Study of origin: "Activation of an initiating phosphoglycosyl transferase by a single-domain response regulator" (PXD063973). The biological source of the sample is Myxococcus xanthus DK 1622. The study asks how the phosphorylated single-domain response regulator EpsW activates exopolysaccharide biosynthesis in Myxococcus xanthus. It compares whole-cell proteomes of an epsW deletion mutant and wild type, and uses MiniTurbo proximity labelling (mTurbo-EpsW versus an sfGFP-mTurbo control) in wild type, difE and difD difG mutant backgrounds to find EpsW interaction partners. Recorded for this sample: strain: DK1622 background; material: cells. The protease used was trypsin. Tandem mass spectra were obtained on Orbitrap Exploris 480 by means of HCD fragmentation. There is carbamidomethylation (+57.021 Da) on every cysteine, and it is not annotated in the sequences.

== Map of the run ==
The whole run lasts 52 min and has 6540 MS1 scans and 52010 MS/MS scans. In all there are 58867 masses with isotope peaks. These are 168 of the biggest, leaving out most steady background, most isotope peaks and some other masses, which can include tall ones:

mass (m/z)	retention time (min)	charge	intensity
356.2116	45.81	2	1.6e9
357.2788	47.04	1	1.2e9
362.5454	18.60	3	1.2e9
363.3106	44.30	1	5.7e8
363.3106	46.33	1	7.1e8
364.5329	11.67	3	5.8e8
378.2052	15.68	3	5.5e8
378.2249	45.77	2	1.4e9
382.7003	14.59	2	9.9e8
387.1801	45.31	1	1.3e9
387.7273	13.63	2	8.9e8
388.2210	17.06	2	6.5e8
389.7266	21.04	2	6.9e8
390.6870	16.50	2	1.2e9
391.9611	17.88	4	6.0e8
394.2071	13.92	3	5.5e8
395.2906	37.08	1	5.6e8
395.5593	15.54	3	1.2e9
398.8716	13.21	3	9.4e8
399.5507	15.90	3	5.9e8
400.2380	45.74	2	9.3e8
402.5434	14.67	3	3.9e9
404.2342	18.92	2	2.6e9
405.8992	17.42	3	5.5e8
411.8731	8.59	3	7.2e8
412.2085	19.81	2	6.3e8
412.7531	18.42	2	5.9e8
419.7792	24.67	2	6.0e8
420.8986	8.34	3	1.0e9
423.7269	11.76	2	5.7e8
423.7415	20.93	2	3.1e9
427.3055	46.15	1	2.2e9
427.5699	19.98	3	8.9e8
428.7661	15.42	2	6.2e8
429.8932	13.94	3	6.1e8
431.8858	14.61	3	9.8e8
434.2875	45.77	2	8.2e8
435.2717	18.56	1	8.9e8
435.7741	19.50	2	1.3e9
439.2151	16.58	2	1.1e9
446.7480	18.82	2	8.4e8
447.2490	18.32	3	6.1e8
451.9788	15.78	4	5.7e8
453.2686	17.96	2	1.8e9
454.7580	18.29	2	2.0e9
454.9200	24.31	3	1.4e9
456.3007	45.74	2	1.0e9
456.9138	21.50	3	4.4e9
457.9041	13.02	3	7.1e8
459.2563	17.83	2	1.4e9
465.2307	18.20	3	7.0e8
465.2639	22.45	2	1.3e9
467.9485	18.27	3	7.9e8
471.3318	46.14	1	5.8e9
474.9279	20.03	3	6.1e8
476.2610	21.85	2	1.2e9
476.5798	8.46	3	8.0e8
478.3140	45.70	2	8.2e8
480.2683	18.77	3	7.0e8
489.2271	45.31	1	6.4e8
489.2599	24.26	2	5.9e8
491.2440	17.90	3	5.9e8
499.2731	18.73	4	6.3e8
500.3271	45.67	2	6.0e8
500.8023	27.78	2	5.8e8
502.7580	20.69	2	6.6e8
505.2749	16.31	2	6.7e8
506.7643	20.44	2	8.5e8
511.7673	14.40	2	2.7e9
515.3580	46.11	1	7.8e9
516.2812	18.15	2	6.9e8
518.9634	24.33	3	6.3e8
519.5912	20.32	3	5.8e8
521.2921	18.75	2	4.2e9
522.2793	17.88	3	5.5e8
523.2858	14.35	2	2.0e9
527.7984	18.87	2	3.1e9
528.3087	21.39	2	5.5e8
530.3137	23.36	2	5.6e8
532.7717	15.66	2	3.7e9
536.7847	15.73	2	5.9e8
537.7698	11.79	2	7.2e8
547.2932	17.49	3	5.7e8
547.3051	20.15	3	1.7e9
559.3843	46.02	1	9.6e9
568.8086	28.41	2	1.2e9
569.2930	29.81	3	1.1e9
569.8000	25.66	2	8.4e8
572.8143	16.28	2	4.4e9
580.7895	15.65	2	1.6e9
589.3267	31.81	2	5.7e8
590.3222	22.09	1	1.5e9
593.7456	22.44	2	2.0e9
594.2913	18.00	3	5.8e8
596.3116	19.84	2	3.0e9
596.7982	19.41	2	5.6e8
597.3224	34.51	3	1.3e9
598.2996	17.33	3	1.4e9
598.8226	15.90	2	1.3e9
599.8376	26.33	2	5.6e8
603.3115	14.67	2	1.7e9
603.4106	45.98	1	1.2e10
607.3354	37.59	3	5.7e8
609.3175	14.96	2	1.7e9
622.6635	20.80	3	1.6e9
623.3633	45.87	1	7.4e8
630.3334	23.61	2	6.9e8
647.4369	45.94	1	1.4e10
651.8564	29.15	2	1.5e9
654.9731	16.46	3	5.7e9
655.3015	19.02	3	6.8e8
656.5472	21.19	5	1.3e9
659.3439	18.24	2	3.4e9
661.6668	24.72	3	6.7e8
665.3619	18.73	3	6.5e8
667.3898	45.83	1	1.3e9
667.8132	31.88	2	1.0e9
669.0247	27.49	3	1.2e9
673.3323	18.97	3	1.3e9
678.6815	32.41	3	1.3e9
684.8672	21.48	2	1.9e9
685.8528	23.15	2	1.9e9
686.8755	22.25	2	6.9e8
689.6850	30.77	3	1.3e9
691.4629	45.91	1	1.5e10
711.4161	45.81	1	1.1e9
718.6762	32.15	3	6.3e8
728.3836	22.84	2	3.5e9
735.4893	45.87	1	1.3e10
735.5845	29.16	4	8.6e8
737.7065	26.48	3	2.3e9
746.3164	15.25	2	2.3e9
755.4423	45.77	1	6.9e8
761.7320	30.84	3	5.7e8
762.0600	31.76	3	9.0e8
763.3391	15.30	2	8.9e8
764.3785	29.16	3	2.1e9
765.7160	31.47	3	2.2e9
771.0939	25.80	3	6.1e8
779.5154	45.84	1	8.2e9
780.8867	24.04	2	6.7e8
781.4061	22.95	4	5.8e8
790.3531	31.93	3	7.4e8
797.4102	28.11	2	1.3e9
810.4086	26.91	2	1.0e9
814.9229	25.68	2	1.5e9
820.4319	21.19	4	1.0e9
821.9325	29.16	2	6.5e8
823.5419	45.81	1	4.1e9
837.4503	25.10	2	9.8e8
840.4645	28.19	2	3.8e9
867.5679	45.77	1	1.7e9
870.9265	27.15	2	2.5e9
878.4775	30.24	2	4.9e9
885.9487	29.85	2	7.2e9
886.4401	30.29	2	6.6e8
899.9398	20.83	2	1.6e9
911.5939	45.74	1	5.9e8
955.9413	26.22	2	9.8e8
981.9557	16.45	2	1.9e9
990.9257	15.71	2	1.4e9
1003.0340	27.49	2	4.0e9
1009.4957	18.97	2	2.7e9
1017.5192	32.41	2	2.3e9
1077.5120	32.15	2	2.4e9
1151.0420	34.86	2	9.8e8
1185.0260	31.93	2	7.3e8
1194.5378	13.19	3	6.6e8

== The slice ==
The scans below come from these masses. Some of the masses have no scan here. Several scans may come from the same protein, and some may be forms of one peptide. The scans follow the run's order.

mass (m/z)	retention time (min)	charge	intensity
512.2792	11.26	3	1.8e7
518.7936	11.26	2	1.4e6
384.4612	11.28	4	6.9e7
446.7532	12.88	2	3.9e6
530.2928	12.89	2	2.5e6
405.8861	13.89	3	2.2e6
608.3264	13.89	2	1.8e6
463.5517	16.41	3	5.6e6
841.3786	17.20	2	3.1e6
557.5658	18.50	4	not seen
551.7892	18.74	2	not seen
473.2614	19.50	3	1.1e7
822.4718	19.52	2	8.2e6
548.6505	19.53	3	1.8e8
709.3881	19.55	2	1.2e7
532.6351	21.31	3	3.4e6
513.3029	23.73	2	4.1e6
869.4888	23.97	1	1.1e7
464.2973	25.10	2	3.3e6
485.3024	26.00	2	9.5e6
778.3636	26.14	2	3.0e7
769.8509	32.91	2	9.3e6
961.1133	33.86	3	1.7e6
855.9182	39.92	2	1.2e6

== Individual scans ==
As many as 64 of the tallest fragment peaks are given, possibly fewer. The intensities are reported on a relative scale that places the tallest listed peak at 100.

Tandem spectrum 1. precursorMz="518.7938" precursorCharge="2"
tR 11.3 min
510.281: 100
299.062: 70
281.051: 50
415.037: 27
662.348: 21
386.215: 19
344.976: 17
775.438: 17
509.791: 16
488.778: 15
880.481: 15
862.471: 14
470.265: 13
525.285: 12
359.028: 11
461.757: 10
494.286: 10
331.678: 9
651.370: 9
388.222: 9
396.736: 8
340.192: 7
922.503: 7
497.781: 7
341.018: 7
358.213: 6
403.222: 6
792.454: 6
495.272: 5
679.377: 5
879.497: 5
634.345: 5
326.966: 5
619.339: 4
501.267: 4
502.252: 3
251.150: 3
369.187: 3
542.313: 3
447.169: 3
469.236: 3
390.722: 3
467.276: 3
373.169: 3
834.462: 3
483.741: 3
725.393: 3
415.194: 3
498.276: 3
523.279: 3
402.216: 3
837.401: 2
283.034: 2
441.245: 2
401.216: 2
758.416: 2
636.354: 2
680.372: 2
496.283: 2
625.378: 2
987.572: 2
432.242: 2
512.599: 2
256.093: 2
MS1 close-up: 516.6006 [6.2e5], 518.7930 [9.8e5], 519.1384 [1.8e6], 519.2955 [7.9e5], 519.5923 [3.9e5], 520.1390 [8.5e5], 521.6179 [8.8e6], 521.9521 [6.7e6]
Peptide: PFLHRPNR
How sure: 0.99
Peak assignments:
y3 386.22
y4 542.31
y5 679.38
y5++ 340.19
y6 792.45
y6++ 396.74
y7++ 470.27
b3 358.21
b4 495.27
b5 651.37
b7 862.47
y3-NH3 369.19
y4-NH3 525.29
y5-NH3 662.35
y5-NH3++ 331.68
y6-NH3 775.44
y6-NH3++ 388.22
y7-NH3 922.50
y7-NH3++ 461.76
b5-NH3 634.35
a4 467.28
parent-H2O++ 509.79
parent-NH3++ 510.28
int. LH 251.15

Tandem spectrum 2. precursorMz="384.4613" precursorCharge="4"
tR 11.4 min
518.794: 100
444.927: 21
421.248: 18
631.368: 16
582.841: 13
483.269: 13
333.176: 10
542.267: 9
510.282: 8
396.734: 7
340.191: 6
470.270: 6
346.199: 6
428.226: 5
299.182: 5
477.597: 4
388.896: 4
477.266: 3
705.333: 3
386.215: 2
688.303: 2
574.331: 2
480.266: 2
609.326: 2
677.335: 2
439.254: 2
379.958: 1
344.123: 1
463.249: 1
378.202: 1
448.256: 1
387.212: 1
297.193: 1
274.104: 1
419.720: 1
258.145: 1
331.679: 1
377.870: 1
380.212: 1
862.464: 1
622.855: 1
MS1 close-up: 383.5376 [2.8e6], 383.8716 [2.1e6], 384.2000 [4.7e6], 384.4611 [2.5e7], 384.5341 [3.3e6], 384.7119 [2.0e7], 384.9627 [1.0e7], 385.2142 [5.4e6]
Compared with scan 1, this peptide measures about 498.24 Da heavier. Shared peaks include scan 1's y3, y5++, y6++ and y7++.
Peptide: SDAPKPFLHRPNR
How sure: 0.99
Peak assignments:
y3 386.22
y5++ 340.19
y6++ 396.73
y7++ 470.27
y8++ 518.79
y8+++ 346.20
y9++ 582.84
y9+++ 388.90
y10++ 631.37
y10+++ 421.25
y11+++ 444.93
y12+++ 483.27
b3 274.10
y5-NH3++ 331.68
y8-NH3++ 510.28
y9-NH3++ 574.33
y10-NH3++ 622.86
parent-H2O++++ 379.96
int. APK 297.19
parent-H2O++++ isotope 380.21
Apparently also in the isolation window: RAAENYLGEK, charge 3, m/z 384.20; its peaks: b3 299.18, y3 333.18, b4 428.23, b5 542.27, y5 609.33, b6 705.33

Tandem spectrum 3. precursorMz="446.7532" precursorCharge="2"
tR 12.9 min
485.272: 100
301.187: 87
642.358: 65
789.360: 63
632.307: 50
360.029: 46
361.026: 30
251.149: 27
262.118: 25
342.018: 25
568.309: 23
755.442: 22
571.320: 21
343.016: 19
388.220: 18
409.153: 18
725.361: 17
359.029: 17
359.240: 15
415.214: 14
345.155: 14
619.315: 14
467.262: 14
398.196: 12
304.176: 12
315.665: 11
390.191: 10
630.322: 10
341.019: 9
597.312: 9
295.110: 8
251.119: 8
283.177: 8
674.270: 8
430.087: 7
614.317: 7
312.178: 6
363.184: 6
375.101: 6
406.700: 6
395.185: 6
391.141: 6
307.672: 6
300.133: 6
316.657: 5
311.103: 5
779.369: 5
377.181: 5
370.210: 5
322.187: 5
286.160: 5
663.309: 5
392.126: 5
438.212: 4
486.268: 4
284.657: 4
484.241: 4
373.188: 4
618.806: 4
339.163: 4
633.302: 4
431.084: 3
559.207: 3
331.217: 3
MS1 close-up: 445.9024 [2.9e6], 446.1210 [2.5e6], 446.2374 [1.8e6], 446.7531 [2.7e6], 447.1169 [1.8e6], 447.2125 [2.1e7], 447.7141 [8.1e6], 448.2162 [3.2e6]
Peptide: HIAPDLAR
How sure: 0.95
Peak assignments:
y3 359.24
y5 571.32
y5++ 286.16
y6 642.36
y7 755.44
b2 251.15
b3 322.19
b3-H2O 304.18
Apparently also in the isolation window: NFM[+15.9949]PSPGK, charge 2, m/z 447.21; its peaks: b2 262.12, y3 301.19, y4 388.22, b3 409.15, y5 485.27, y6 632.31

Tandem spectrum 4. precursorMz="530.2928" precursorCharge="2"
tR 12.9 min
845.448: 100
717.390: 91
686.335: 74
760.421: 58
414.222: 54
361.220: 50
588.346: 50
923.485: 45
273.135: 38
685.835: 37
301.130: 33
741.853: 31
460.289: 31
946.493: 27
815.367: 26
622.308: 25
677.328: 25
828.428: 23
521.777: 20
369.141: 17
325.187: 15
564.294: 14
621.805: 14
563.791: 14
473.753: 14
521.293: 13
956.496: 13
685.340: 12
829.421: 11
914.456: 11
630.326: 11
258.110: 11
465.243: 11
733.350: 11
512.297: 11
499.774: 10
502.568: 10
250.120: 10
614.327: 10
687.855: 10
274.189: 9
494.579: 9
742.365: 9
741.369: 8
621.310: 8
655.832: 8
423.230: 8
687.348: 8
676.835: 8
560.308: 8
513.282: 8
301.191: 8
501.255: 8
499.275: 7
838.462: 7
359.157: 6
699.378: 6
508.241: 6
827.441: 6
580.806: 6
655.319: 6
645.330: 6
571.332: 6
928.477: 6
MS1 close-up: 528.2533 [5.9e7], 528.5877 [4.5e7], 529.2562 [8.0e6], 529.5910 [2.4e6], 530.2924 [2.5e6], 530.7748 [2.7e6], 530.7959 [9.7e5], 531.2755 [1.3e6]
Peptide: LTQEQVSVR
How sure: 0.99
Peak assignments:
y2 274.19
y3 361.22
y4 460.29
y5 588.35
y6 717.39
y7 845.45
y7++ 423.23
y8 946.49
y8++ 473.75
b6 699.38
y7-H2O 827.44
y7-NH3 828.43
y7-H2O++ 414.22
y8-H2O 928.48
y8-NH3++ 465.24
b3-H2O 325.19
parent-H2O++ 521.29
parent-NH3++ 521.78
int. QE 258.11
int. TQE 359.16
Apparently also in the isolation window: HYSLGQEVK, charge 2, m/z 530.77; its peaks: b2 301.13, y5 560.31, y7 760.42, b7 815.37, y8 923.49

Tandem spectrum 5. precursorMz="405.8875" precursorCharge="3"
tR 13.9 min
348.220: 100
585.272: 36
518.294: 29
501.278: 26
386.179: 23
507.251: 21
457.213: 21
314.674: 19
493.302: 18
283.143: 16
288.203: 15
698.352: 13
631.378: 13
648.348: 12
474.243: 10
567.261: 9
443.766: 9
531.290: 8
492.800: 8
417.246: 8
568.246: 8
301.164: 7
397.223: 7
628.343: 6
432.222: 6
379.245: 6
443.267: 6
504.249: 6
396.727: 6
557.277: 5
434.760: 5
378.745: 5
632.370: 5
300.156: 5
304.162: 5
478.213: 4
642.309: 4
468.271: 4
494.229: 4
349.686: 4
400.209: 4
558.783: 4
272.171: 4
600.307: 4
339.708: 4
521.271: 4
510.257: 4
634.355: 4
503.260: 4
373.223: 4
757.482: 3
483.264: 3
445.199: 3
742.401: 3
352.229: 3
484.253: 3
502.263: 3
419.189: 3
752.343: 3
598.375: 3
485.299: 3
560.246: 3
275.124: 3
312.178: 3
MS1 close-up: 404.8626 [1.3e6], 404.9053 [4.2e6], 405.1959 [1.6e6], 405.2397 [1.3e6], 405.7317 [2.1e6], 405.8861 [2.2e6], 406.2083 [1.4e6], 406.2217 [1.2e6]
Peptide: RNDAQITELR
How sure: 0.99
Peak assignments:
y2 288.20
y3 417.25
y4 518.29
y5 631.38
b3 386.18
b4 457.21
b5 585.27
b6 698.35
b6++ 349.69
b7++ 400.21
b9++ 521.27
b5-H2O 567.26
b5-NH3 568.25
a5 557.28

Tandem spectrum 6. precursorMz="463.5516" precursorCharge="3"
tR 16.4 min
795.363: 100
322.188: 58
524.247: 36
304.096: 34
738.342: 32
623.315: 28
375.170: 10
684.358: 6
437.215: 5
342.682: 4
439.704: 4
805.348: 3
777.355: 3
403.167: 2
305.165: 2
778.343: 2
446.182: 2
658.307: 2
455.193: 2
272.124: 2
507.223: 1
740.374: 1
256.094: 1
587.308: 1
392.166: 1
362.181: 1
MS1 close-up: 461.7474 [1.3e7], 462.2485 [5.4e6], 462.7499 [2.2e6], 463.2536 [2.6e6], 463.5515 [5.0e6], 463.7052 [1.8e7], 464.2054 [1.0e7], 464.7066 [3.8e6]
Peptide: GMVADGSLSMGHAR
How sure: 0.60
Other contenders: something unlisted [0.40]
Peak assignments:
y6 658.31
y10-NH3++ 507.22
Apparently also in the isolation window: MGDVSDFR, charge 2, m/z 463.71; its peaks: b3 304.10, y2 322.19, b4 403.17, y3 437.22, y4 524.25, y5 623.32, y6 738.34, y7 795.36

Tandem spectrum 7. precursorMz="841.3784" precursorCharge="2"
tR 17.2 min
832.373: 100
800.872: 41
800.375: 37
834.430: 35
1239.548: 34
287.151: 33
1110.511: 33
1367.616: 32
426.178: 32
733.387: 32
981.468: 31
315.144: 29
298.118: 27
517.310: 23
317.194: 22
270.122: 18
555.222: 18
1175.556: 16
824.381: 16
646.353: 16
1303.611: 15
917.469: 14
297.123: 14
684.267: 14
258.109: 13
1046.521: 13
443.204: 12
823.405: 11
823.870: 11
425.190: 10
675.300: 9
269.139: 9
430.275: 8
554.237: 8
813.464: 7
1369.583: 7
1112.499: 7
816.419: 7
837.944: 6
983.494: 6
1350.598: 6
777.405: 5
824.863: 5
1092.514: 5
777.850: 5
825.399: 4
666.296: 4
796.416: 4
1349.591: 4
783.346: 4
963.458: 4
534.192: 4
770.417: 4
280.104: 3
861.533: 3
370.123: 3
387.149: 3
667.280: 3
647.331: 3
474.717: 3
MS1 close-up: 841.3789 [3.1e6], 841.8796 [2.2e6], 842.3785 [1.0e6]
Peptide: QWQEEM[+15.9949]TSESLAAR
How sure: 0.99
Peak assignments:
y3 317.19
y4 430.28
y5 517.31
y6 646.35
y7 733.39
y8 834.43
y9 981.47
y10 1110.51
y11 1239.55
y12 1367.62
b2 315.14
b3 443.20
y8-H2O 816.42
y9-CH4SO 917.47
y9-H2O 963.46
y11-CH4SO 1175.56
y12-CH4SO 1303.61
y12-H2O 1349.59
y12-NH3 1350.60
y12-H2O++ 675.30
b2-NH3 298.12
b3-H2O 425.19
b3-NH3 426.18
b4-H2O 554.24
b4-NH3 555.22
b5-NH3 684.27
a2 287.15
parent-H2O++ 832.37
int. QE 258.11
int. QEE 387.15

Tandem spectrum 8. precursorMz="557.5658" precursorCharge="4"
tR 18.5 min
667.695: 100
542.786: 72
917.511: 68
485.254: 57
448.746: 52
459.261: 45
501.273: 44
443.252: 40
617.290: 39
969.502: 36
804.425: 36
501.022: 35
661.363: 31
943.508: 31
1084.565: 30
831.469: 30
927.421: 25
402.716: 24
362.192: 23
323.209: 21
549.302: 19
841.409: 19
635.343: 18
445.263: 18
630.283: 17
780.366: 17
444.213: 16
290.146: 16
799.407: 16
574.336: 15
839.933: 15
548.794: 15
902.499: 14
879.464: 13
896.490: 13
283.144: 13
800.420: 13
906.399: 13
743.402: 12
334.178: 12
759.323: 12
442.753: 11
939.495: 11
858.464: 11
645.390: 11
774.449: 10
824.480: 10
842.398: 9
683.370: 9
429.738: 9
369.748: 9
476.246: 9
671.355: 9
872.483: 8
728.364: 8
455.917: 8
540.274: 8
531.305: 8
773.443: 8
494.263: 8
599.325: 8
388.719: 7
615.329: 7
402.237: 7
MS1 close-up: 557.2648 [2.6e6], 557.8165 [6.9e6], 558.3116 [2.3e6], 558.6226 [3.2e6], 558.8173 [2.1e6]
Peptide: ILPPKPESPALPEGAKAEGTKP
How sure: 0.90
Peak assignments:
y4 402.24
y9 858.46
y9++ 429.74
y10++ 494.26
y11 1084.57
y11++ 542.79
y11+++ 362.19
y12++ 599.33
y14++ 683.37
y14+++ 455.92
y17++ 839.93
y19+++ 635.34
y20+++ 667.70
y20++++ 501.02
y10-H2O 969.50
y10-H2O++ 485.25
y19-H2O++ 943.51
int. PPK 323.21
int. PPKPE 549.30
y20++++ isotope 501.27

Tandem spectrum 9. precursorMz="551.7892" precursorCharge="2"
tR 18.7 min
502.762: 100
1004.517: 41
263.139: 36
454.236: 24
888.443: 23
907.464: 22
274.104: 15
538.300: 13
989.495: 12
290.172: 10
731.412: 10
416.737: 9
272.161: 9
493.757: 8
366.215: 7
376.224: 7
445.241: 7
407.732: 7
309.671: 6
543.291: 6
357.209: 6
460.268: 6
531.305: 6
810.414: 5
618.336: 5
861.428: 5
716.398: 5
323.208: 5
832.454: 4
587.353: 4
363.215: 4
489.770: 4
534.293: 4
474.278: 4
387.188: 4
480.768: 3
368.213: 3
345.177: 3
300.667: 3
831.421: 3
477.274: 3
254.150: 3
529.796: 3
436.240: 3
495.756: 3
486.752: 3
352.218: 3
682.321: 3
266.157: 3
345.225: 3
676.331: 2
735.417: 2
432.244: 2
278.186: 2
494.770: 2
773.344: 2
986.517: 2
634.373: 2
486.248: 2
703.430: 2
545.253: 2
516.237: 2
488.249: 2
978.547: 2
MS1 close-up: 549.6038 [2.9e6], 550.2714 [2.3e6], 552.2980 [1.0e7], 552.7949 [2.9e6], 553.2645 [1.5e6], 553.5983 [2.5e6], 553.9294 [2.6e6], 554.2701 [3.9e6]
Peptide: LTGDELEAVR
How sure: 0.90
Peak assignments:
y3 345.23
y5 587.35
y6 716.40
y7 831.42
y8 888.44
y9 989.50
b3 272.16
b4 387.19
b5 516.24
y9-H2O++ 486.25
b3-H2O 254.15
y9-H2O++ isotope 486.75

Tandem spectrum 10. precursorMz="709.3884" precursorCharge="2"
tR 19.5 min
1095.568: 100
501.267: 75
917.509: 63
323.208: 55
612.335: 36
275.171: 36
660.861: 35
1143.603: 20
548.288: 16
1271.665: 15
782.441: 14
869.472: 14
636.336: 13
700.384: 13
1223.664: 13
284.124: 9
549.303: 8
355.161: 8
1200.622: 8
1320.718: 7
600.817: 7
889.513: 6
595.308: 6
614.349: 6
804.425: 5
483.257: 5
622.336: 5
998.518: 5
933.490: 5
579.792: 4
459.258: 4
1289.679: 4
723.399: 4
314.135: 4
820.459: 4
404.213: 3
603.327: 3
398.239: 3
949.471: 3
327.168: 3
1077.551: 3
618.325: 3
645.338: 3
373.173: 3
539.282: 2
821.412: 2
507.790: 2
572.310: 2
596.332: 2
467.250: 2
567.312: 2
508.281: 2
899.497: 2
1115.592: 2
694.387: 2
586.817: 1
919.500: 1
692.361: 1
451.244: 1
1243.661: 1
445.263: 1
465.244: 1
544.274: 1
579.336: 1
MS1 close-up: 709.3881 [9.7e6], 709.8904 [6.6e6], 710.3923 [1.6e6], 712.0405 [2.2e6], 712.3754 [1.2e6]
Peptide: PPKPESPALPEGAK
How sure: 0.99
Peak assignments:
y3 275.17
y4 404.21
y5 501.27
y6 614.35
y8 782.44
y9 869.47
y10 998.52
y11 1095.57
y11++ 548.29
y12 1223.66
y12++ 612.34
y13 1320.72
y13++ 660.86
b3 323.21
b5 549.30
b6 636.34
b8 804.43
b9 917.51
b9++ 459.26
b11 1143.60
b11++ 572.31
b12 1200.62
b12++ 600.82
b13 1271.67
y5-H2O 483.26
y11-H2O 1077.55
y11-H2O++ 539.28
y12-H2O++ 603.33
b6-H2O 618.33
b9-H2O 899.50
a9 889.51
a13 1243.66
parent-H2O++ 700.38
int. PEG 284.12
int. PES 314.14
int. PEGA 355.16
int. PESPAL 595.31

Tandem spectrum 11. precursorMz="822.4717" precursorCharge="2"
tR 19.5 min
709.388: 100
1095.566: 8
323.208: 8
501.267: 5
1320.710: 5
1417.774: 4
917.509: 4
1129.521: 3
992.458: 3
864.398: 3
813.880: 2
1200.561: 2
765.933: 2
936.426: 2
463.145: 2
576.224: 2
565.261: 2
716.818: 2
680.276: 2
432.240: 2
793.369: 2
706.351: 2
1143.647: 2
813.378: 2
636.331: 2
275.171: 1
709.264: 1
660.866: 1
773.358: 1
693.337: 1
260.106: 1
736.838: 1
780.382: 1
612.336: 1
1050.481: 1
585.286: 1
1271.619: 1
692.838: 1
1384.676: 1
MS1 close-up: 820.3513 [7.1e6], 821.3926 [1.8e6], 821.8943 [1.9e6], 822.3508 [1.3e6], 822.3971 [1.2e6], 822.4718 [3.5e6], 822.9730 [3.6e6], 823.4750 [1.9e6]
Relative to scan 10, this peptide measures about 226.17 Da heavier. The peaks in common include scan 10's y3, y5, y11, y12++, y13 and y13++.
Peptide: ILPPKPESPALPEGAK
How sure: 0.90
Peak assignments:
y3 275.17
y5 501.27
y11 1095.57
y12++ 612.34
y13 1320.71
y13++ 660.87
y14 1417.77
y14++ 709.39
y15++ 765.93
int. PPK 323.21
int. PPKPES 636.33

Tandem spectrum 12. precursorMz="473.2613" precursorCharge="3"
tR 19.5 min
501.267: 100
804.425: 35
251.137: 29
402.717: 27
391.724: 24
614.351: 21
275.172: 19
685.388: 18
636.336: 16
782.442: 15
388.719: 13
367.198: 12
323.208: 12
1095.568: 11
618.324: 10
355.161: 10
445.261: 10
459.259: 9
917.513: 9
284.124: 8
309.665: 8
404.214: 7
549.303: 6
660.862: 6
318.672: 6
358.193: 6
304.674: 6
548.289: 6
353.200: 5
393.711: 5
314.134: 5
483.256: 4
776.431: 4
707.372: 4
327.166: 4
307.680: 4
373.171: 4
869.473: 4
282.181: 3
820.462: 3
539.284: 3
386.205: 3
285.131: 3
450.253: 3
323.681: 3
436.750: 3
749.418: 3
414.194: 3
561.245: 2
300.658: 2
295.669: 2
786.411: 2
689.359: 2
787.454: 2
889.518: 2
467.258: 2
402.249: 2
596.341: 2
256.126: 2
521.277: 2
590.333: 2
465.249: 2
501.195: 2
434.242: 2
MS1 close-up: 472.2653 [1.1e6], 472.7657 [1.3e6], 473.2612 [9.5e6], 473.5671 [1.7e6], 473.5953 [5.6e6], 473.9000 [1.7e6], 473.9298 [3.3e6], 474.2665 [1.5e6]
Same neutral mass as scan 10, at another charge and at about the same time. The peaks in common include scan 10's y4, y5, y6, y8, y9, y11, y11++ and y13++.
Peptide: PPKPESPALPEGAK
How sure: 0.99
Peak assignments:
y3 275.17
y4 404.21
y5 501.27
y5++ 251.14
y6 614.35
y6++ 307.68
y7 685.39
y8 782.44
y8++ 391.72
y9 869.47
y11 1095.57
y11++ 548.29
y13++ 660.86
b3 323.21
b5 549.30
b6 636.34
b6++ 318.67
b7++ 367.20
b8 804.43
b8++ 402.72
b9 917.51
b9++ 459.26
y4-H2O 386.21
y5-H2O 483.26
y6-H2O 596.34
y11-H2O++ 539.28
b4-H2O 402.25
b6-H2O 618.32
b6-H2O++ 309.67
b7-H2O++ 358.19
b8-H2O 786.41
b8-H2O++ 393.71
b9-H2O++ 450.25
a8 776.43
a9 889.52
parent-H2O+++ 467.26
int. PAL 282.18
int. PEG 284.12
int. PES 314.13
int. PEGA 355.16

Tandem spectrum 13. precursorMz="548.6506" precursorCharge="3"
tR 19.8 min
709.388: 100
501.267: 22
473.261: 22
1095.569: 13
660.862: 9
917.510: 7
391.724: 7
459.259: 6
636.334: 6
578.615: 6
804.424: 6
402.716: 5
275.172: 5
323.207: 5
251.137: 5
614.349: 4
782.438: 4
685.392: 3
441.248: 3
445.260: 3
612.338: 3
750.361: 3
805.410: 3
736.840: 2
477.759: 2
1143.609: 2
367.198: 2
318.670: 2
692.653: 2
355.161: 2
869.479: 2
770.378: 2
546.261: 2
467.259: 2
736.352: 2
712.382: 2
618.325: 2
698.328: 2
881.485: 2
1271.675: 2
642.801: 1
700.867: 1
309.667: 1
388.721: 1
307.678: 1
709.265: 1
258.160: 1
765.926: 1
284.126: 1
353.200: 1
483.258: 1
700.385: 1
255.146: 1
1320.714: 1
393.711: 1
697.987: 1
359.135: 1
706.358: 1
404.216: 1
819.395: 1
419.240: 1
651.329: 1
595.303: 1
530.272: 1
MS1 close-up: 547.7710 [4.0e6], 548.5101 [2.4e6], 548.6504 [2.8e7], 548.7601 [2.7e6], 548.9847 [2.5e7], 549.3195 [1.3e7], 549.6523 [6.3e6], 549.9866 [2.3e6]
The same neutral mass as scan 11, in a different charge state and at about the same time. The peaks in common include that scan's y3, y5, y11, y12++, y13, y13++, y14++ and y15++.
Peptide: ILPPKPESPALPEGAK
How sure: 0.99
Peak assignments:
y3 275.17
y4 404.22
y5 501.27
y5++ 251.14
y6 614.35
y6++ 307.68
y7 685.39
y8 782.44
y8++ 391.72
y9 869.48
y11 1095.57
y12++ 612.34
y13 1320.71
y13++ 660.86
y14++ 709.39
y14+++ 473.26
y15++ 765.93
y5-H2O 483.26
y14-H2O++ 700.39
y14-NH3++ 700.87
int. PEG 284.13
int. PPK 323.21
int. PEGA 355.16
int. PPKPES 636.33

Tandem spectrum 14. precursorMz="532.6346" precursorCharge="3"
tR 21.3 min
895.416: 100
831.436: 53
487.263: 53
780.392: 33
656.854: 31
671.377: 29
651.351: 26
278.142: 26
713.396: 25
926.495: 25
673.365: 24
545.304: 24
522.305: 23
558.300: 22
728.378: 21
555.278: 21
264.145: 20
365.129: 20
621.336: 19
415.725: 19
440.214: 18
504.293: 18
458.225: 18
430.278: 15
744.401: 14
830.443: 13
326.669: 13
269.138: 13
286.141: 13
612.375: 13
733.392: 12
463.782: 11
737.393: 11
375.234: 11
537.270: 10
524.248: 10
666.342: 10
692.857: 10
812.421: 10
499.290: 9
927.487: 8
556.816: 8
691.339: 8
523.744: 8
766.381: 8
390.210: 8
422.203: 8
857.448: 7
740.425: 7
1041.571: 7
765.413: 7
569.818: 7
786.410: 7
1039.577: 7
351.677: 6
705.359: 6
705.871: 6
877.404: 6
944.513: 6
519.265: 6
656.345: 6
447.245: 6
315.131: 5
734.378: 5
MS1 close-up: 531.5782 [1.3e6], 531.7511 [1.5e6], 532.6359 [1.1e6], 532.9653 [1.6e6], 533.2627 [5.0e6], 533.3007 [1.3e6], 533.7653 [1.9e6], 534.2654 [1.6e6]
Peptide: GILAEADNRPLAVTR
How sure: 0.90
Peak assignments:
y3 375.23
y8++ 463.78
y9 1041.57
y10++ 556.82
y11++ 621.34
y12++ 656.85
y13++ 713.40
b10++ 519.27
b8-H2O 766.38
Apparently also in the isolation window: PTASTPPISAQDALAR, charge 3, m/z 532.62; its peaks: y4 430.28, b5 458.23, y5 545.30, b6 555.28, y6 673.37, y7 744.40, b8 765.41, y8 831.44, y9 944.51

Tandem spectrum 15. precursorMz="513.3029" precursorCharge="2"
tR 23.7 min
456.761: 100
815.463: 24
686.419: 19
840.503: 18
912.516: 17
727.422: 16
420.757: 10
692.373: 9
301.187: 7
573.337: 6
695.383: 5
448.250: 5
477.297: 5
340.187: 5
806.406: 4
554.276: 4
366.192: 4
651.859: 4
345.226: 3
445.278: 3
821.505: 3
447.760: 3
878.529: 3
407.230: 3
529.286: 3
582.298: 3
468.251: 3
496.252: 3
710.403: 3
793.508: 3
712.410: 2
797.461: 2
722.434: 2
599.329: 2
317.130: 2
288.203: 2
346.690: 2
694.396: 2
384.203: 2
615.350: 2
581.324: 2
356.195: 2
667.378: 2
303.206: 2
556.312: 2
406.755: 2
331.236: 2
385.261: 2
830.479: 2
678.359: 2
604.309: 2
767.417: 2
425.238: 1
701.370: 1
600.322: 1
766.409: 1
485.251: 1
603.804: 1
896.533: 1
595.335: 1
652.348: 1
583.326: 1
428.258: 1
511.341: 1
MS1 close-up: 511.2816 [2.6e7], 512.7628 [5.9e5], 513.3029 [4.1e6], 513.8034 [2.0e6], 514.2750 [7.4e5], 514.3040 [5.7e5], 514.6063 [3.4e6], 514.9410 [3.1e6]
Peptide: LPELQNLAK
How sure: 0.99
Peak assignments:
y3 331.24
y4 445.28
y5 573.34
y6 686.42
y7 815.46
y8 912.52
y8++ 456.76
b3 340.19
b5 581.32
y5-NH3 556.31
y7-H2O 797.46
y8-H2O++ 447.76
y8-NH3++ 448.25
int. LQN 356.20

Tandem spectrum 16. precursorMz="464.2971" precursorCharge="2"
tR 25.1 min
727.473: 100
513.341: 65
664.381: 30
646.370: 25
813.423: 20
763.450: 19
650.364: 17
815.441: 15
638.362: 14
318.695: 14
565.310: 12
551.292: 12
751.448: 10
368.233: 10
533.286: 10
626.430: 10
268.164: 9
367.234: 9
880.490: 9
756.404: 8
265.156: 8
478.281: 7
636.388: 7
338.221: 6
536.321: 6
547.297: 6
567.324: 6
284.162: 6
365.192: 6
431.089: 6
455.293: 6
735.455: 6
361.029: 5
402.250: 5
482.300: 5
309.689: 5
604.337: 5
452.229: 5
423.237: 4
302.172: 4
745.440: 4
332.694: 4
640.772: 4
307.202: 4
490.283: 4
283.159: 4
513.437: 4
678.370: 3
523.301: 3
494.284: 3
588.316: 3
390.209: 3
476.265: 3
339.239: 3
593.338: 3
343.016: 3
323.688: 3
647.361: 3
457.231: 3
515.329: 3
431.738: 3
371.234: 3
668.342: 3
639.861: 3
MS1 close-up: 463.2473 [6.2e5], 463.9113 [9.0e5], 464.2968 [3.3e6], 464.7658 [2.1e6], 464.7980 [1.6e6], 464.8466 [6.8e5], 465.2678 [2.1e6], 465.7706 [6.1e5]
Peptide: TVTLPGIVK
How sure: 0.40
Other contenders: something unlisted [0.60]
Peak assignments:
y5 513.34
y6 626.43
y7 727.47
b3 302.17
b3-H2O 284.16
parent-H2O++ 455.29
int. LPG 268.16
int. PGIV 367.23

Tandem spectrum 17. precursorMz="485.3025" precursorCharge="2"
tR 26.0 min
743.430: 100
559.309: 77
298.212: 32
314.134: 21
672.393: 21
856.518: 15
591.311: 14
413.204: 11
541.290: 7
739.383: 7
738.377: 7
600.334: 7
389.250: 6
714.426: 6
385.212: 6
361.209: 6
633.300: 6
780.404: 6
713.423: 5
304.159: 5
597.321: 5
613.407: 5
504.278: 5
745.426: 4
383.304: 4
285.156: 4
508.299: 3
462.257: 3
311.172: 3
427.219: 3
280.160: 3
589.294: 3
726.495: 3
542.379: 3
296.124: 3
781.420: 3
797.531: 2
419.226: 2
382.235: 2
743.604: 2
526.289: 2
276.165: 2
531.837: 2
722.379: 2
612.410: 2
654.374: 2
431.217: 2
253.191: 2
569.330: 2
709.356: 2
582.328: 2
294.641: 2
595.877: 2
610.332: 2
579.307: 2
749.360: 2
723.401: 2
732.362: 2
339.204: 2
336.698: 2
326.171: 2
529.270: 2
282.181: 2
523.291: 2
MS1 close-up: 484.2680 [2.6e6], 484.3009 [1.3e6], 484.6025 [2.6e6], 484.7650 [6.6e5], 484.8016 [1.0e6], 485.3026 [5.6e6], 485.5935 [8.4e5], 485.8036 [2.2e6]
Peptide: LLALPTDVK
How sure: 0.99
Peak assignments:
y3 361.21
y4 462.26
y5 559.31
y5++ 280.16
y6 672.39
y6++ 336.70
y7 743.43
y8 856.52
b3 298.21
int. ALP 282.18
int. PTD-H2O 296.12
int. PTD 314.13
int. PTDV 413.20
int. LPTD 427.22
Apparently also in the isolation window: KLQTEIFSDLTR, charge 3, m/z 484.27; its peaks: y2 276.17, y3 389.25, y4 504.28, y5 591.31, b5 600.33, b6 713.42, y6 738.38

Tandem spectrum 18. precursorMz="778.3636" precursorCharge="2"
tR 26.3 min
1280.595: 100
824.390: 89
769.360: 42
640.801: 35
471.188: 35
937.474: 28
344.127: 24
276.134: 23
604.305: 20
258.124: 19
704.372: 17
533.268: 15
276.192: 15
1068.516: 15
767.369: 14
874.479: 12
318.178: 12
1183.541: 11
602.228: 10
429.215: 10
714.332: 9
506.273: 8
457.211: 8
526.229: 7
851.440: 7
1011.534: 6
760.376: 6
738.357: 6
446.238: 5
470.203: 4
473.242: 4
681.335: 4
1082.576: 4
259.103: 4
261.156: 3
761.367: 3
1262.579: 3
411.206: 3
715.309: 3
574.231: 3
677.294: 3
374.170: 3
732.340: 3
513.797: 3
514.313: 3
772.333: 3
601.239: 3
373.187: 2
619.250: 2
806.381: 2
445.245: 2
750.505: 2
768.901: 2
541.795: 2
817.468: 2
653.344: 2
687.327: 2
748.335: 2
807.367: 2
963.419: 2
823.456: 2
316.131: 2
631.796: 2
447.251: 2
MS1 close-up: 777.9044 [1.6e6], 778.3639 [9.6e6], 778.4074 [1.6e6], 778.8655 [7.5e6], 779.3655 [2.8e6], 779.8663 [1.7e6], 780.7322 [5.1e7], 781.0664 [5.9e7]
Peptide: QFPDMIGYASQGGGK
How sure: 0.99
Peak assignments:
y3 261.16
y4 318.18
y5 446.24
y6 533.27
y7 604.31
y8 767.37
y9 824.39
y10 937.47
y11 1068.52
y12 1183.54
y13 1280.60
y13++ 640.80
y14++ 714.33
b2 276.13
b3 373.19
b5 619.25
b6 732.34
y9-H2O 806.38
y9-NH3 807.37
y13-H2O 1262.58
y13-H2O++ 631.80
b2-H2O 258.12
b4-H2O 470.20
b4-NH3 471.19
b5-H2O 601.24
b5-NH3 602.23
b6-NH3 715.31
b7-NH3 772.33
parent-H2O++ 769.36
int. PDM 344.13
int. PDMI 457.21
int. PDMIGY 677.29

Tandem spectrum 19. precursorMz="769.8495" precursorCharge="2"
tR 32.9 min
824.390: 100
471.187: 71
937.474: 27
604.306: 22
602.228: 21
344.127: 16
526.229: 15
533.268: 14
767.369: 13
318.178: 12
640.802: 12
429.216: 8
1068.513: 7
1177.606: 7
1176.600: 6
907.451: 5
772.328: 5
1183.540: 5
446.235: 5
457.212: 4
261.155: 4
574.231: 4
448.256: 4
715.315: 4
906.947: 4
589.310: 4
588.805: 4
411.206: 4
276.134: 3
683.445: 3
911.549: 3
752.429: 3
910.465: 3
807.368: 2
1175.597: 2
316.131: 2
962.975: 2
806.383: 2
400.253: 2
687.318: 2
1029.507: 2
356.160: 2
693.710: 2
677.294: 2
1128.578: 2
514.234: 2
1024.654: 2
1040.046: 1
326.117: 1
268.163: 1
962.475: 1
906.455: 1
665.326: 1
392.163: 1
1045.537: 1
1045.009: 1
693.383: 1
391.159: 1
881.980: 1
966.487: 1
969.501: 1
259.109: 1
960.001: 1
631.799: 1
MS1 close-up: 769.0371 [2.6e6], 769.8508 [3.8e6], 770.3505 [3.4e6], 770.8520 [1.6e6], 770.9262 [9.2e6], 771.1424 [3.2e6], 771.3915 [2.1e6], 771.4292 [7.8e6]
Against scan 18, the neutral mass is about 17.03 Da lighter. The peaks in common include that scan's y6, y7, y8, y9, y10, y11, y12 and y13++. Moved by the same mass: that scan's b2 to 259.11, b3 to 356.16, b5 to 602.23, b6 to 715.32.
Peptide: [-17.0265]-QFPDMIGYASQGGGK
How sure: 0.99
Peak assignments:
y3 261.16
y4 318.18
y5 446.24
y6 533.27
y7 604.31
y8 767.37
y9 824.39
y10 937.47
y11 1068.51
y12 1183.54
y13++ 640.80
b2 259.11
b3 356.16
b4 471.19
b5 602.23
b6 715.32
b7 772.33
y9-H2O 806.38
y9-NH3 807.37
y13-H2O++ 631.80
a5 574.23
a6 687.32
int. PDM 344.13
int. PDMI 457.21
int. PDMIG 514.23
int. PDMIGY 677.29

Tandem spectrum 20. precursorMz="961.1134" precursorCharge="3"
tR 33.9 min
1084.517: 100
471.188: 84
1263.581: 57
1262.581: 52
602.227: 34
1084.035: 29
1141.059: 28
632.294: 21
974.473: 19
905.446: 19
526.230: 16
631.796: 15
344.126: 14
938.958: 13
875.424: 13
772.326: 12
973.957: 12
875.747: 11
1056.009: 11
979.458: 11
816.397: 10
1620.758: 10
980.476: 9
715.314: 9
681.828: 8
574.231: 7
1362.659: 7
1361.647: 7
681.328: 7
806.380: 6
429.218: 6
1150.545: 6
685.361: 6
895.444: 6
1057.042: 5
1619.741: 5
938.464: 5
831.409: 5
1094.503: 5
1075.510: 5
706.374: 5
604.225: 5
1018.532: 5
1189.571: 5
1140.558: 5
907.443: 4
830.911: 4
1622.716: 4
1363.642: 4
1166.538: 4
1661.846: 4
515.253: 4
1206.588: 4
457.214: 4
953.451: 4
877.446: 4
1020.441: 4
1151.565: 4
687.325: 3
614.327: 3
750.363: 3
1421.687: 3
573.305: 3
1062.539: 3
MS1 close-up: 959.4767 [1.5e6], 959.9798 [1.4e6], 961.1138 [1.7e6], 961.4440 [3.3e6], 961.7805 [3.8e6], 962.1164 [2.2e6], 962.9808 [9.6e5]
Against scan 19, this peptide measures about 1342.63 Da heavier. The peaks in common include that scan's b4, b5, b6 and b7.
Peptide: [-17.0265]-QFPDMIGYASQGGGKVPADYGWNTNPK
How sure: 0.99
Peak assignments:
y5 573.31
y7 816.40
y8 979.46
y9 1094.50
y11 1262.58
y11++ 631.80
y12 1361.65
y12++ 681.33
y16++ 830.91
y18++ 938.46
y19++ 973.96
y21++ 1084.04
y22++ 1140.56
y24++ 1263.58
b4 471.19
b5 602.23
b6 715.31
b7 772.33
b16 1619.74
y21-NH3++ 1075.51
a5 574.23
int. PDM 344.13
int. PDMI 457.21
y11++ isotope 632.29
y12++ isotope 681.83
y16++ isotope 831.41
y12 isotope 1362.66

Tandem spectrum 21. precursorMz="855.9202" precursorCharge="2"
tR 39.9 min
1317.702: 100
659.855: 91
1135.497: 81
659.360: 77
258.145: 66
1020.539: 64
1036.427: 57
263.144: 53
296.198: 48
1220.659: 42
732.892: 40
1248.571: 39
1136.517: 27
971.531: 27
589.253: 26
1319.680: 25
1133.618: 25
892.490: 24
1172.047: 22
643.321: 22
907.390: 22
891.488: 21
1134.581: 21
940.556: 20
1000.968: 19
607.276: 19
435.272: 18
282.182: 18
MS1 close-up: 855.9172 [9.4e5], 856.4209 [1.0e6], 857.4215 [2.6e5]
Peptide: MDFPSLEEEVVFLR
How sure: 0.99
Peak assignments:
y3 435.27
y7 891.49
y8 1020.54
y9 1133.62
y10 1220.66
y11 1317.70
y11++ 659.36
y12++ 732.89
y11++ isotope 659.86

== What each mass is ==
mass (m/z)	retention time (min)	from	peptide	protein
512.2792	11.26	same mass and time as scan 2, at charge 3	SDAPKPFLHRPNR	Uncharacterized protein (Q1DE50)
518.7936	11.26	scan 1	PFLHRPNR	Uncharacterized protein (Q1DE50)
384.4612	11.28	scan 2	SDAPKPFLHRPNR	Uncharacterized protein (Q1DE50)
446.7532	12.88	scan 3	HIAPDLAR	Carboxylate--amine ligase (Q1D874)
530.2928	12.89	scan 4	LTQEQVSVR	parB
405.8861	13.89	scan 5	RNDAQITELR	Carboxylate--amine ligase (Q1D874)
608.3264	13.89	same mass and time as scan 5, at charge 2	RNDAQITELR	Carboxylate--amine ligase (Q1D874)
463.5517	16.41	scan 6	GMVADGSLSMGHAR (uncertain)	parB, if the peptide is right
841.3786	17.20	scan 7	QWQEEM[+15.9949]TSESLAAR	Uncharacterized protein (Q1DE50)
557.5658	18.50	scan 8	ILPPKPESPALPEGAKAEGTKP	Uncharacterized protein (Q1DE50)
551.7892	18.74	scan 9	LTGDELEAVR	Carboxylate--amine ligase (Q1D874)
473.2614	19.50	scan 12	PPKPESPALPEGAK	Uncharacterized protein (Q1DE50)
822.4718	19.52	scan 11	ILPPKPESPALPEGAK	Uncharacterized protein (Q1DE50)
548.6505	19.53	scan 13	ILPPKPESPALPEGAK	Uncharacterized protein (Q1DE50)
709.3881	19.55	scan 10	PPKPESPALPEGAK	Uncharacterized protein (Q1DE50)
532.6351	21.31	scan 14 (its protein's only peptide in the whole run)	GILAEADNRPLAVTR	rtcA (rests on one peptide)
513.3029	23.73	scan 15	LPELQNLAK	parB
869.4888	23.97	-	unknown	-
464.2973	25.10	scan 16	TVTLPGIVK (only a guess)	Serine/threonine protein kinase (A0AAE6KVG6), if the peptide is right
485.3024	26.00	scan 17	LLALPTDVK	parB
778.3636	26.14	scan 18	QFPDMIGYASQGGGK	Uncharacterized protein (Q1DE50)
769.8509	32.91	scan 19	[-17.0265]-QFPDMIGYASQGGGK	Uncharacterized protein (Q1DE50)
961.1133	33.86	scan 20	[-17.0265]-QFPDMIGYASQGGGKVPADYGWNTNPK	Uncharacterized protein (Q1DE50)
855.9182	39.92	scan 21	MDFPSLEEEVVFLR	Serine/threonine protein kinase (A0AAE6KVG6)

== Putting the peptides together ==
- Scans 1, 2, 7, 8, 10, 11, 12, 13, 18, 19 and 20: 8 peptides of Uncharacterized protein (MXAN_0810, Q1DE50). These scans cover residues 2-14, 30-70 and 76-97 of its 97 residues.
- Scans 3, 5 and 9: 3 peptides of Carboxylate--amine ligase (MXAN_2939, Q1D874). These scans cover residues 14-21, 198-207 and 307-316 of its 490 residues.
- Scans 4, 15 and 17: 3 peptides of Chromosome-partitioning protein ParB (parB, Q1CVJ4). These scans cover residues 151-159, 173-181 and 203-211 of its 296 residues. Scan 6 may belong here too.